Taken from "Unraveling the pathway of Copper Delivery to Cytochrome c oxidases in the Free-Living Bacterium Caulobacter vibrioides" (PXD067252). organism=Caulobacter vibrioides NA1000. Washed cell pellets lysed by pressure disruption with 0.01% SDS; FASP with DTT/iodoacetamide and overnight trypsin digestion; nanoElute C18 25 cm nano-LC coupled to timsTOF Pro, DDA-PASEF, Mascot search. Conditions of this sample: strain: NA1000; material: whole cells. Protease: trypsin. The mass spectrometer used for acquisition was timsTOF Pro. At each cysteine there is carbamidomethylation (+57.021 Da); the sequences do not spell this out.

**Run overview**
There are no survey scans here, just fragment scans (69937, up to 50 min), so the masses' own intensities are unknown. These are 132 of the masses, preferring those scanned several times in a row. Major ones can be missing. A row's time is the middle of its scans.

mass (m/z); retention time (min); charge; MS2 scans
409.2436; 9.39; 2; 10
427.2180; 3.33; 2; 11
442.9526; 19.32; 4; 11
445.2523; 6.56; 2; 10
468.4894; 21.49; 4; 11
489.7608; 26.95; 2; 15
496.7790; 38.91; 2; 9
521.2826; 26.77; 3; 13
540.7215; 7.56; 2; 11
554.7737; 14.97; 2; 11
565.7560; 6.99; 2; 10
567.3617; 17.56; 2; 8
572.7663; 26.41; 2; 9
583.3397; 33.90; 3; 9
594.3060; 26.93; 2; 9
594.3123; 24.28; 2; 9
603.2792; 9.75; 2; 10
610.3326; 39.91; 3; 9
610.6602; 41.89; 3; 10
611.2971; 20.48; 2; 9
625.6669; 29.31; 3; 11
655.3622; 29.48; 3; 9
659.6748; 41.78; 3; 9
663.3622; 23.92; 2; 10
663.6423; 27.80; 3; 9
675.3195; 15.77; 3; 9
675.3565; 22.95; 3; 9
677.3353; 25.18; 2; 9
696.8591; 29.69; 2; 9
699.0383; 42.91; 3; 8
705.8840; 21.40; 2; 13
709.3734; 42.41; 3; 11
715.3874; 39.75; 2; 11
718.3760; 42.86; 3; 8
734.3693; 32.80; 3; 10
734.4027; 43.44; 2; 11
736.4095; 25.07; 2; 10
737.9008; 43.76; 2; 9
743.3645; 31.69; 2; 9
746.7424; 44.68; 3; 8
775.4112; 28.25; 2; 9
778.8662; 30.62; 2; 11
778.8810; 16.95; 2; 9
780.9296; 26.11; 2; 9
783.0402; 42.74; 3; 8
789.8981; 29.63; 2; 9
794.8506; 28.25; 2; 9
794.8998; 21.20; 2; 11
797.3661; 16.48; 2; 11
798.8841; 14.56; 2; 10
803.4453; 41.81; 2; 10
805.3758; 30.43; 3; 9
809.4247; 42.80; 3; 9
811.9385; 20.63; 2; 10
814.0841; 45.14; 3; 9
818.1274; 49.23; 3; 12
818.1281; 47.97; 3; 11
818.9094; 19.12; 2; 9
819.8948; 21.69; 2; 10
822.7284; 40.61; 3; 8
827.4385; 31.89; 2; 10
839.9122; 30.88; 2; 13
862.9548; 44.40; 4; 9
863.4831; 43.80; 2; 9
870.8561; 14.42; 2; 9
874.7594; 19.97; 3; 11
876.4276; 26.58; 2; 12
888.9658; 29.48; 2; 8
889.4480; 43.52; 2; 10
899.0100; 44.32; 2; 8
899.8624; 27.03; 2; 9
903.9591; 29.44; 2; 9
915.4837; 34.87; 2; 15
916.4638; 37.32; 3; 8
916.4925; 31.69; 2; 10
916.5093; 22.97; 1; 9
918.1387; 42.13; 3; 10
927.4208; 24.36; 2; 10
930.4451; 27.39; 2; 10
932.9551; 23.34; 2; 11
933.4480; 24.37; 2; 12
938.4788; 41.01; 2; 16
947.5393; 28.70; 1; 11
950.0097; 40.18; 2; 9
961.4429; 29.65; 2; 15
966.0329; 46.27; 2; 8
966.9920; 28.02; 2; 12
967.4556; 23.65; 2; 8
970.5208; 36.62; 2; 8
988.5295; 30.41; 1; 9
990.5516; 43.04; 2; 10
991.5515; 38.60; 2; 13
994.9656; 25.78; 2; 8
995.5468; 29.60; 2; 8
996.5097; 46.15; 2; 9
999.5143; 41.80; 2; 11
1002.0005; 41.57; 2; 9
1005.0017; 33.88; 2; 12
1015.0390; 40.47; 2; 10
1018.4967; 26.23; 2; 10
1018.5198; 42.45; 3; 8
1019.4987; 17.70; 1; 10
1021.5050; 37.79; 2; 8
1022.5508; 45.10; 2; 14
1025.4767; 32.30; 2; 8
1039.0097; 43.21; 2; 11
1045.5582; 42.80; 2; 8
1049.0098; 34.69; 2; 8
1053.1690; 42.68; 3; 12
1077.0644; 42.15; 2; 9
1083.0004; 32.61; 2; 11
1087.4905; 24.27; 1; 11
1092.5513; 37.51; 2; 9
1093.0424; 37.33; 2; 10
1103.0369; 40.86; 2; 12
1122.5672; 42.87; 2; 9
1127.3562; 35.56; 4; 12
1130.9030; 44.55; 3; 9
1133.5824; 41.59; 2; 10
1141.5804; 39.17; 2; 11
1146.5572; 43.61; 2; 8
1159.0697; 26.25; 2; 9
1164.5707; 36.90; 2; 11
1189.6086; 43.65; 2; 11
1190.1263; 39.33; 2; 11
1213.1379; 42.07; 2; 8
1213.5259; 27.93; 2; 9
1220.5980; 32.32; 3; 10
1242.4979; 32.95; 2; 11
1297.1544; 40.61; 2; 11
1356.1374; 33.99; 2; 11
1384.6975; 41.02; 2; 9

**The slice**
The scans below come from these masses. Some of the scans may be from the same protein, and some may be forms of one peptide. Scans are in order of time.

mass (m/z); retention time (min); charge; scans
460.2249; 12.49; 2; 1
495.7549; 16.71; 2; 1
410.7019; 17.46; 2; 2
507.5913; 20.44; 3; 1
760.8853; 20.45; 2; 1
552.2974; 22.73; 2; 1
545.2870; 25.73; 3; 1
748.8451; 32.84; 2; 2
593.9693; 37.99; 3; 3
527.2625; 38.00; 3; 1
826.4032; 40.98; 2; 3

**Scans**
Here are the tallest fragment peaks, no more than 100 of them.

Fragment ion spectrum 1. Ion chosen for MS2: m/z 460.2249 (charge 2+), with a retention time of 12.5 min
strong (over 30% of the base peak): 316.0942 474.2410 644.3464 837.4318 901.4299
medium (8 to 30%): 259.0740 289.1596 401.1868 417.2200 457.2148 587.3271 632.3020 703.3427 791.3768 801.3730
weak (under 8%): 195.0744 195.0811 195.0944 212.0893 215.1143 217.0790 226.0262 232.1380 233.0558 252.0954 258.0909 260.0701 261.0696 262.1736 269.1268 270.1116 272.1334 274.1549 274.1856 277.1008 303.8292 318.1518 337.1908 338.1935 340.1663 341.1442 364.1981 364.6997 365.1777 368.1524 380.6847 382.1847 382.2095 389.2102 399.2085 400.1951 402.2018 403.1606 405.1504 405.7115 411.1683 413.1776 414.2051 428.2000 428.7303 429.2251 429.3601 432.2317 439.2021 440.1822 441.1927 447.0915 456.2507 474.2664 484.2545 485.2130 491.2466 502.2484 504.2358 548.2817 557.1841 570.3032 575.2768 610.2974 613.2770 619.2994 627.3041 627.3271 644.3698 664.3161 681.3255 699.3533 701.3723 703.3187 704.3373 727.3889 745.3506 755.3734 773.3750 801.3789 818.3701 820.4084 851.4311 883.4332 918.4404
Proposed peptides:
* QM(ox)GLGQGGR (99%)
Source protein: ROS/MUCR transcriptional regulator MucR2 (mucR2, A0A0H3C684)
What each peak is:
| m/z | ion |
|---|---|
| 644.3464 | y7 |
| 474.2410 | y5 |
| 316.0942 | b3-NH3 |
| 587.3271 | y6 |
| 417.2200 | y4 |
| 289.1596 | y3 |
| 791.3768 | y8 |
| 259.0740 | b2-NH3 |
| 457.2148 | y5-NH3 |
| 627.3271 | y7-NH3 |
| 272.1334 | y3-NH3 |
| 428.2000 | b4-H2O |
| 570.3032 | y6-NH3 |
| 400.1951 | y4-NH3 |
| 399.2085 | y4-H2O |
| 258.0909 | b2-H2O |
| 485.2130 | b5-H2O |
| 215.1143 | y2-NH3 |
| 681.3255 | b8-CH4SO |
| 382.2095 | b4-CH4SO |
| 613.2770 | b6-H2O |
| 232.1380 | y2 |

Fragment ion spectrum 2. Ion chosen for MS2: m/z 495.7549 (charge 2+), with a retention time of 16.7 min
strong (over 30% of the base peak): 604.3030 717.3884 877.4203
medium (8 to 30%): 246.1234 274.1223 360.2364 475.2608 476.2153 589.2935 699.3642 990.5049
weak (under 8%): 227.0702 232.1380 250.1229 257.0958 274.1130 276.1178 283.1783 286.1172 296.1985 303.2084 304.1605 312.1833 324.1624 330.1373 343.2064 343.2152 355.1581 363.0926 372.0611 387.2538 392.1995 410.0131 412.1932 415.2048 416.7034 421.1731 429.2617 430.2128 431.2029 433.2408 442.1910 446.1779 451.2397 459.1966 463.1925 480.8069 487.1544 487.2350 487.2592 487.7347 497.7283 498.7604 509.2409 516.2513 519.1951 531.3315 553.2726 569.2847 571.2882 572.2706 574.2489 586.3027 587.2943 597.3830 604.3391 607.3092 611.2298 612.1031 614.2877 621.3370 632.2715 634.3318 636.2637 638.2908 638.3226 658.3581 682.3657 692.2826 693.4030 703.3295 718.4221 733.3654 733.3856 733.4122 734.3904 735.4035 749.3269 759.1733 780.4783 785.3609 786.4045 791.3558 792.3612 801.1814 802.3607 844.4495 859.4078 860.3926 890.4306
Proposed peptides:
* ICLEDGRK (99%)
Source protein: ROS/MUCR transcriptional regulator MucR2 (mucR2, A0A0H3C684)
What each peak is:
| m/z | ion |
|---|---|
| 877.4203 | y7 |
| 717.3884 | y6 |
| 604.3030 | y5 |
| 990.5049 | precursor |
| 360.2364 | y3 |
| 475.2608 | y4 |
| 274.1223 | b2 |
| 246.1234 | a2 |
| 343.2064 | y3-NH3 |
| 586.3027 | y5-H2O |
| 430.2128 | y7-H2O++ |
| 860.3926 | y7-NH3 |
| 487.2350 | precursor-NH3++ |
| 859.4078 | y7-H2O |
| 303.2084 | y2 |
| 516.2513 | b4 |

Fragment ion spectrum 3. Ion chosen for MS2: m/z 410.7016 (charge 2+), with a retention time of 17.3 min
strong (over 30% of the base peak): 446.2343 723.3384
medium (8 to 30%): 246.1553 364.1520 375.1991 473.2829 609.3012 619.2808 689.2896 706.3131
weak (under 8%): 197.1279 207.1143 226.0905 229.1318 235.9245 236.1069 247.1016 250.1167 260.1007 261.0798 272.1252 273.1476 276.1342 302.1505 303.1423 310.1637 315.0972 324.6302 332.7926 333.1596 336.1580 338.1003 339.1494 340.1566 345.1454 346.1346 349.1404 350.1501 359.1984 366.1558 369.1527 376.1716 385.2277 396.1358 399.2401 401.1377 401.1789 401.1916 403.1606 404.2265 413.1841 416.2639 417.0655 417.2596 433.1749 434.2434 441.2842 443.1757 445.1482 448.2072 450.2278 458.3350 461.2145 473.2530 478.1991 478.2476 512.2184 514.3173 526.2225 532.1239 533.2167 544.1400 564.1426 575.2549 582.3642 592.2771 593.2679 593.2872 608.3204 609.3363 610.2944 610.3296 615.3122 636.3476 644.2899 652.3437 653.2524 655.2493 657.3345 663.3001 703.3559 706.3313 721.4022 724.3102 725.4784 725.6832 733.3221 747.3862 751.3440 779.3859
Proposed peptides:
* PNYAEAR (98%)
Source protein: ROS/MUCR transcriptional regulator MucR2 (mucR2, A0A0H3C684)
What each peak is:
| m/z | ion |
|---|---|
| 723.3384 | y6 |
| 446.2343 | y4 |
| 375.1991 | y3 |
| 609.3012 | y5 |
| 706.3131 | y6-NH3 |
| 364.1520 | internal YAE |
| 246.1553 | y2 |
| 229.1318 | y2-NH3 |
| 592.2771 | y5-NH3 |
| 272.1252 | internal AEA |
| 575.2549 | b5 |

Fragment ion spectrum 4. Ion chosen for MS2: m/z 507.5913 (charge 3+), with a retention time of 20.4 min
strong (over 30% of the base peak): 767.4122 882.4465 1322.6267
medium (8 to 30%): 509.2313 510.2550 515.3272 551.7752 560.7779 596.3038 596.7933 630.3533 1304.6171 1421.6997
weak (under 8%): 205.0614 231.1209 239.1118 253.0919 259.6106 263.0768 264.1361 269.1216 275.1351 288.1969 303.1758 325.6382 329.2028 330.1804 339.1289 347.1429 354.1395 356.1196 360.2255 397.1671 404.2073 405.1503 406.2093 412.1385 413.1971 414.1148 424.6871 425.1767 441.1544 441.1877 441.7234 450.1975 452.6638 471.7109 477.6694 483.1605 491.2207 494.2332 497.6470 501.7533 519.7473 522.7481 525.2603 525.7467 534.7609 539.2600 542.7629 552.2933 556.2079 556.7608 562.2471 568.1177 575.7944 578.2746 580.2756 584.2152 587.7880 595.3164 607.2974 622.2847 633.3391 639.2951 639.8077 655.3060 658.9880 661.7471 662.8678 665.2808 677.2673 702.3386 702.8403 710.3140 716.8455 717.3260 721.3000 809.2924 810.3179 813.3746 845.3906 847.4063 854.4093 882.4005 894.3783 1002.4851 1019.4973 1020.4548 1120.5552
Proposed peptides:
* VVMATHDHDLVQR (99%)
Source protein: ABC-type polysaccharide/polyol phosphate transport system, ATPase component (CCNA_00670, A0A0H3C5B4)
What each peak is:
| m/z | ion |
|---|---|
| 1322.6267 | y11 |
| 767.4122 | y6 |
| 882.4465 | y7 |
| 510.2550 | y8++ |
| 630.3533 | y5 |
| 1421.6997 | y12 |
| 560.7779 | y9++ |
| 515.3272 | y4 |
| 1304.6171 | y11-H2O |
| 596.3038 | y10++ |
| 551.7752 | y9-H2O++ |
| 253.0919 | internal HD |
| 441.7234 | y7++ |
| 702.8403 | y12-NH3++ |
| 1019.4973 | y8 |
| 303.1758 | y2 |
| 441.1877 | internal MATH |
| 1120.5552 | y9 |
| 354.1395 | internal THD |
| 587.7880 | y10-NH3++ |
| 702.3386 | y12-H2O++ |
| 239.1118 | internal TH |
| 330.1804 | b3 |
| 1002.4851 | y8-NH3 |
| 425.1767 | internal ATHD |

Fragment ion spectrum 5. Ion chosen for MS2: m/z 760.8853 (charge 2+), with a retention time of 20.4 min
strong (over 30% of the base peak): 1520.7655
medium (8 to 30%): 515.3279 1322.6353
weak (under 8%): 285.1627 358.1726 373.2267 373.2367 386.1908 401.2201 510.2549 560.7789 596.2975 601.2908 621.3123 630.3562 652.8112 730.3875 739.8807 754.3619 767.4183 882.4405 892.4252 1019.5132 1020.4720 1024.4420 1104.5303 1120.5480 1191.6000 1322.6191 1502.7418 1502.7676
Same neutral mass as scan 4, at another charge and at about the same time. Shared peaks include that scan's y6, y7, y8, y8++, y9, y9++, y10++ and y11.
Proposed peptides:
* VVMATHDHDLVQR (99%)
Source protein: ABC-type polysaccharide/polyol phosphate transport system, ATPase component (CCNA_00670, A0A0H3C5B4)
What each peak is:
| m/z | ion |
|---|---|
| 1520.7655 | precursor |
| 515.3279 | y4 |
| 882.4405 | y7 |
| 560.7789 | y9++ |
| 1120.5480 | y9 |
| 767.4183 | y6 |
| 596.2975 | y10++ |
| 630.3562 | y5 |
| 1019.5132 | y8 |
| 401.2201 | b4 |
| 621.3123 | b6-H2O |
| 510.2549 | y8++ |
| 1322.6191 | y11 |
| 373.2267 | a4 |
| 754.3619 | b7 |
| 1191.6000 | y10 |
| 652.8112 | y11-H2O++ |

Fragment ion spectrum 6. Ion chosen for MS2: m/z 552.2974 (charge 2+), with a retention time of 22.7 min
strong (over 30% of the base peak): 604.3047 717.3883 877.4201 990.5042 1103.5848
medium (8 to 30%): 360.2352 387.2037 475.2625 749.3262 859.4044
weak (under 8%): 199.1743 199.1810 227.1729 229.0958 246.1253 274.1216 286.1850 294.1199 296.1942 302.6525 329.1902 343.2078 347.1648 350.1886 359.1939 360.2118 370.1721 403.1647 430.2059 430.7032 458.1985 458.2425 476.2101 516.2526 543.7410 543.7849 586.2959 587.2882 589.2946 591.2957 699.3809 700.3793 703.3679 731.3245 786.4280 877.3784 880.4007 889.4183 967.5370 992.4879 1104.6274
Relative to scan 2, this peptide measures about 113.09 Da heavier. The peaks in common include scan 2's y3, y4, y5, y6 and y7. Moved by the same mass: that scan's b2 to 387.2037 (b3 here).
Proposed peptides:
* LICLEDGRK (99%)
Source protein: ROS/MUCR transcriptional regulator MucR2 (mucR2, A0A0H3C684)
What each peak is:
| m/z | ion |
|---|---|
| 877.4201 | y7 |
| 1103.5848 | precursor |
| 604.3047 | y5 |
| 717.3883 | y6 |
| 990.5042 | y8 |
| 360.2352 | y3 |
| 475.2625 | y4 |
| 387.2037 | b3 |
| 859.4044 | y7-H2O |
| 274.1216 | internal IC |
| 246.1253 | internal IC-CO |
| 430.7032 | y7-NH3++ |
| 286.1850 | y2-NH3 |
| 430.2059 | y7-H2O++ |
| 403.1647 | internal CLE |
| 543.7849 | precursor-NH3++ |
| 458.1985 | internal EDGR |
| 199.1810 | a2 |
| 359.1939 | y6++ |
| 586.2959 | y5-H2O |
| 302.6525 | y5++ |
| 699.3809 | y6-H2O |
| 227.1729 | b2 |
| 343.2078 | y3-NH3 |
| 350.1886 | y6-H2O++ |

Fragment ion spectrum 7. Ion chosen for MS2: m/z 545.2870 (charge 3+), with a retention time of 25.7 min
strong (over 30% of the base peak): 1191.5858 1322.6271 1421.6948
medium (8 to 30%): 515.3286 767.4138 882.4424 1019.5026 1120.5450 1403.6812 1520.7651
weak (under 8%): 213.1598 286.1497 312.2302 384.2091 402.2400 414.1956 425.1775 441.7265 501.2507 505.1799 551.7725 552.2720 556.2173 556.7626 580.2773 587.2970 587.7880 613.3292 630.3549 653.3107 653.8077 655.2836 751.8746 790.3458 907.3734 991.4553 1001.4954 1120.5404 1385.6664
Relative to scan 5, the neutral mass is about 113.08 Da heavier. The peaks in common include that scan's y4, y5, y6, y7, y8, y9, y10 and y11.
Proposed peptides:
* IVVMATHDHDLVQR (99%)
Source protein: ABC-type polysaccharide/polyol phosphate transport system, ATPase component (CCNA_00670, A0A0H3C5B4)
What each peak is:
| m/z | ion |
|---|---|
| 1421.6948 | y12 |
| 1322.6271 | y11 |
| 1191.5858 | y10 |
| 1520.7651 | y13 |
| 1019.5026 | y8 |
| 1120.5450 | y9 |
| 767.4138 | y6 |
| 882.4424 | y7 |
| 515.3286 | y4 |
| 1403.6812 | y12-H2O |
| 630.3549 | y5 |
| 213.1598 | b2 |
| 1001.4954 | y8-H2O |
| 653.8077 | y11-NH3++ iso1 |
| 587.2970 | y10-H2O++ |
| 653.3107 | y11-NH3++ |
| 402.2400 | y3 |
| 505.1799 | internal HDHD |
| 441.7265 | y7++ |
| 587.7880 | y10-NH3++ |
| 286.1497 | y2-NH3 |
| 552.2720 | y9-NH3++ |
| 501.2507 | y8-H2O++ |
| 551.7725 | y9-H2O++ |
| 384.2091 | y6++ |
| 751.8746 | y13-H2O++ |
| 425.1775 | internal ATHD |
| 312.2302 | b3 |
| 613.3292 | y5-NH3 |

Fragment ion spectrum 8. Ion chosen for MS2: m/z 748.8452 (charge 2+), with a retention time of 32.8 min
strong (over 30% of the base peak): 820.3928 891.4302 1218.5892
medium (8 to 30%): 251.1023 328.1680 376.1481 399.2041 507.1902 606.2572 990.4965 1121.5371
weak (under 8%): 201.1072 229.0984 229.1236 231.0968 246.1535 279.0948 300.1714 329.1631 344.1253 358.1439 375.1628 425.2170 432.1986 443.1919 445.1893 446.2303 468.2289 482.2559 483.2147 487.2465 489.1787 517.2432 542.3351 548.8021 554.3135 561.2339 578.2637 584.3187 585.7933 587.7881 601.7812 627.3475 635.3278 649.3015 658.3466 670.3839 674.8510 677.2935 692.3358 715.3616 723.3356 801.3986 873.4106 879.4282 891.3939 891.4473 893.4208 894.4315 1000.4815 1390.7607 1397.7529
Compared with scan 3, this peptide measures about 676.29 Da heavier. The peaks in common include that scan's y2, y4 and y6.
Proposed peptides:
* DYPMVAPNYAEAR (99%)
Source protein: ROS/MUCR transcriptional regulator MucR2 (mucR2, A0A0H3C684)
What each peak is:
| m/z | ion |
|---|---|
| 1218.5892 | y11 |
| 820.3928 | y7 |
| 891.4302 | y8 |
| 990.4965 | y9 |
| 399.2041 | internal PMVA |
| 376.1481 | b3 |
| 328.1680 | internal PMV |
| 507.1902 | b4 |
| 606.2572 | b5 |
| 1121.5371 | y10 |
| 251.1023 | a2 |
| 229.0984 | internal PM |
| 677.2935 | b6 |
| 578.2637 | a5 |
| 279.0948 | b2 |
| 246.1535 | y2 |
| 446.2303 | y4 |
| 649.3015 | a6 |
| 489.1787 | b4-H2O |
| 873.4106 | y8-H2O |
| 375.1628 | internal PNY |
| 723.3356 | y6 |
| 358.1439 | b3-H2O |

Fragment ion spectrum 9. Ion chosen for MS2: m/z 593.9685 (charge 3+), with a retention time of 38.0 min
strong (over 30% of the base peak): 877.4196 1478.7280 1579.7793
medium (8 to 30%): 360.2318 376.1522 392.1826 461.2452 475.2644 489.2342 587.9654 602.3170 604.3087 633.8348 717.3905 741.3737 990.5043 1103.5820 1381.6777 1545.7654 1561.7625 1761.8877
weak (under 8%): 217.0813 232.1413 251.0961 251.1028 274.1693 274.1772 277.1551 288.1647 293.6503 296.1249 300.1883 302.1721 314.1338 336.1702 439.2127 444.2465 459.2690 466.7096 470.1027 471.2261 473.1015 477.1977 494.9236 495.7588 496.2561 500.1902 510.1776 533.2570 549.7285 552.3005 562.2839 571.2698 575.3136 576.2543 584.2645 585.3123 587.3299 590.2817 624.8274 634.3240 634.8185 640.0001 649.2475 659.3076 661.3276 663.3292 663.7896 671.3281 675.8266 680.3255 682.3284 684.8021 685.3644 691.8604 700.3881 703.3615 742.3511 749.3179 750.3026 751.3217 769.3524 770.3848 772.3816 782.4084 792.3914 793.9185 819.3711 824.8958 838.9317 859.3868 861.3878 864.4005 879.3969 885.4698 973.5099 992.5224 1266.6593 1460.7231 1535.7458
Compared with scan 6, this peptide measures about 676.30 Da heavier. The peaks in common include scan 6's y3, y4, y5, y6, y7 and y8.
Proposed peptides:
* SITPDYLICLEDGRK (99%)
Source protein: ROS/MUCR transcriptional regulator MucR2 (mucR2, A0A0H3C684)
What each peak is:
| m/z | ion |
|---|---|
| 1579.7793 | y13 |
| 1478.7280 | y12 |
| 877.4196 | y7 |
| 990.5043 | y8 |
| 717.3905 | y6 |
| 604.3087 | y5 |
| 489.2342 | internal PDYL |
| 392.1826 | internal DYL |
| 475.2644 | y4 |
| 1561.7625 | y13-H2O |
| 587.9654 | precursor-H2O+++ |
| 633.8348 | y10++ |
| 360.2318 | y3 |
| 1381.6777 | y11 |
| 1103.5820 | y9 |
| 602.3170 | internal PDYLI |
| 376.1522 | internal PDY |
| 885.4698 | b8-H2O |
| 477.1977 | internal TPDY |
| 659.3076 | b6-H2O |
| 1460.7231 | y12-H2O |
| 552.3005 | y9++ |
| 772.3816 | b7-H2O |
| 302.1721 | b3 |
| 682.3284 | y11-H2O++ |
| 277.1551 | internal YL |
| 1266.6593 | y10 |
| 314.1338 | internal TPD |
| 439.2127 | y7++ |
| 274.1772 | a3 |
| 293.6503 | y5-H2O++ |
| 296.1249 | internal TPD-H2O |
| 624.8274 | y10-H2O++ |
| 496.2561 | y8++ iso1 |
| 495.7588 | y8++ |

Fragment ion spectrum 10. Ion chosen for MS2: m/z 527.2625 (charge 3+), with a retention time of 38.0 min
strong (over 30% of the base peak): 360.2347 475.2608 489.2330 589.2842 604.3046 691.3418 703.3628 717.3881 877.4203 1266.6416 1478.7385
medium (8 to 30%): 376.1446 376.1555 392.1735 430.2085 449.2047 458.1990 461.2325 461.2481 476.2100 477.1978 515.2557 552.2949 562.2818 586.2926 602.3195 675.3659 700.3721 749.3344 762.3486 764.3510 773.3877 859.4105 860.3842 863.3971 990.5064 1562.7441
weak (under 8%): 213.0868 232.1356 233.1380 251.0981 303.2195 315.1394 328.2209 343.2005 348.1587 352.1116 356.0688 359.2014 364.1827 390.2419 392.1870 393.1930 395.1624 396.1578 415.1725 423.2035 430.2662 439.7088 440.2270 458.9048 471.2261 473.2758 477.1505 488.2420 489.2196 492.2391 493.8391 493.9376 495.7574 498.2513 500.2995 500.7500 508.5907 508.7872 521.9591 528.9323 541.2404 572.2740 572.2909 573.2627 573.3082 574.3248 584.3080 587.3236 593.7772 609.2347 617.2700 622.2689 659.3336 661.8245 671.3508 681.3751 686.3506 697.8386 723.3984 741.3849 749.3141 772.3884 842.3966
Compared with scan 9, this peptide measures about 200.12 Da lighter. Shared peaks include that scan's y5, y6, y7, y8, y8++, y9++, y10 and y12.
Proposed peptides:
* TPDYLICLEDGRK (99%)
Source protein: ROS/MUCR transcriptional regulator MucR2 (mucR2, A0A0H3C684)
What each peak is:
| m/z | ion |
|---|---|
| 604.3046 | y5 |
| 877.4203 | y7 |
| 475.2608 | y4 |
| 1478.7385 | y12 |
| 717.3881 | y6 |
| 703.3628 | b6 |
| 691.3418 | y11++ |
| 489.2330 | internal PDYL |
| 360.2347 | y3 |
| 1266.6416 | y10 |
| 990.5064 | y8 |
| 675.3659 | a6 |
| 477.1978 | b4 |
| 586.2926 | y5-H2O |
| 602.3195 | internal PDYLI |
| 860.3842 | y7-NH3 |
| 449.2047 | a4 |
| 458.1990 | internal EDGR |
| 461.2325 | y11+++ |
| 700.3721 | y6-NH3 |
| 762.3486 | internal PDYLIC |
| 863.3971 | b7 |
| 552.2949 | y9++ |
| 430.2085 | y7-H2O++ |
| 859.4105 | y7-H2O |
| 495.7574 | y8++ |
| 572.2740 | b5-H2O |
| 303.2195 | y2 |
| 359.2014 | y6++ |
| 390.2419 | internal YLI |
| 213.0868 | internal PD |

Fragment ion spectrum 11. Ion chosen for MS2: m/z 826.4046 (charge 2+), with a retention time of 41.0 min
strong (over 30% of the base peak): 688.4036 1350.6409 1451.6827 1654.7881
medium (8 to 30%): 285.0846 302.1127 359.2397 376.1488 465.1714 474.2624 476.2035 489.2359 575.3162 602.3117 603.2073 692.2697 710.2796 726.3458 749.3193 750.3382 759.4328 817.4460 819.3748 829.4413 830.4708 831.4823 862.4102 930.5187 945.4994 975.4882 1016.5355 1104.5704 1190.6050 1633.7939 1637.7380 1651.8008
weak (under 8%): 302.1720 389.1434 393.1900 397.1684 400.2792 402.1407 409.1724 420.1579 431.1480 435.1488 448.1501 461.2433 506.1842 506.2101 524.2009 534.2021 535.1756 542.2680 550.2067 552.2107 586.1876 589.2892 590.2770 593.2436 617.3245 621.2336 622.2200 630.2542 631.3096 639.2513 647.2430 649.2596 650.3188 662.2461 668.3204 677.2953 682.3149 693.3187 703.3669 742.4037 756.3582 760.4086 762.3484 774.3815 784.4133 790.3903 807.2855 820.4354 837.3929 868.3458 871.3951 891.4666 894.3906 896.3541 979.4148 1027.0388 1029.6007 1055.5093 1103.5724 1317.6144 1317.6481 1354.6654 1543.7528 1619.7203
Compared with scan 9, the neutral mass is about 128.09 Da lighter. The peaks in common include scan 9's b3. Moved by the same mass: that scan's y6 to 589.2892 (y5 here), y7 to 749.3193 (y6 here), y8 to 862.4102 (y7 here), y9 to 975.4882 (y8 here), y12 to 1350.6409 (y11 here).
Proposed peptides:
* SITPDYLICLEDGR (99%)
Source protein: ROS/MUCR transcriptional regulator MucR2 (mucR2, A0A0H3C684)
What each peak is:
| m/z | ion |
|---|---|
| 1350.6409 | y11 |
| 1451.6827 | y12 |
| 749.3193 | y6 |
| 862.4102 | y7 |
| 476.2035 | y4 |
| 726.3458 | y12++ |
| 975.4882 | y8 |
| 489.2359 | internal PDYL |
| 376.1488 | internal PDY |
| 1651.8008 | precursor |
| 589.2892 | y5 |
| 790.3903 | b7 |
| 302.1720 | b3 |
| 774.3815 | y13-NH3++ |
| 762.3484 | internal PDYLIC |

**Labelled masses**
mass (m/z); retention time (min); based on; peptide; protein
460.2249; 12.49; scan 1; QM(ox)GLGQGGR; mucR2
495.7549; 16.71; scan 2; ICLEDGRK; mucR2
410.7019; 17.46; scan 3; PNYAEAR; mucR2
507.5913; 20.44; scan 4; VVMATHDHDLVQR; ABC-type polysaccharide/polyol phosphate transport system, ATPase component (A0A0H3C5B4)
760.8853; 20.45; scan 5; VVMATHDHDLVQR; ABC-type polysaccharide/polyol phosphate transport system, ATPase component (A0A0H3C5B4)
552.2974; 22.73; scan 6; LICLEDGRK; mucR2
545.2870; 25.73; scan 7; IVVMATHDHDLVQR; ABC-type polysaccharide/polyol phosphate transport system, ATPase component (A0A0H3C5B4)
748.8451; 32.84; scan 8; DYPMVAPNYAEAR; mucR2
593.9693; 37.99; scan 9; SITPDYLICLEDGRK; mucR2
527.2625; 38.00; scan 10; TPDYLICLEDGRK; mucR2
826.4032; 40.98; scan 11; SITPDYLICLEDGR; mucR2

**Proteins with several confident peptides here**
- Scans 1, 2, 3, 6, 8, 9, 10 and 11: 8 peptides of ROS/MUCR transcriptional regulator MucR2 (mucR2, A0A0H3C684). These scans cover residues 64-78, 106-118 and 124-132 of its 139 residues.
- Scans 4, 5 and 7: 2 peptides of ABC-type polysaccharide/polyol phosphate transport system, ATPase component (CCNA_00670, A0A0H3C5B4). These scans cover residues 206-219 of its 250 residues.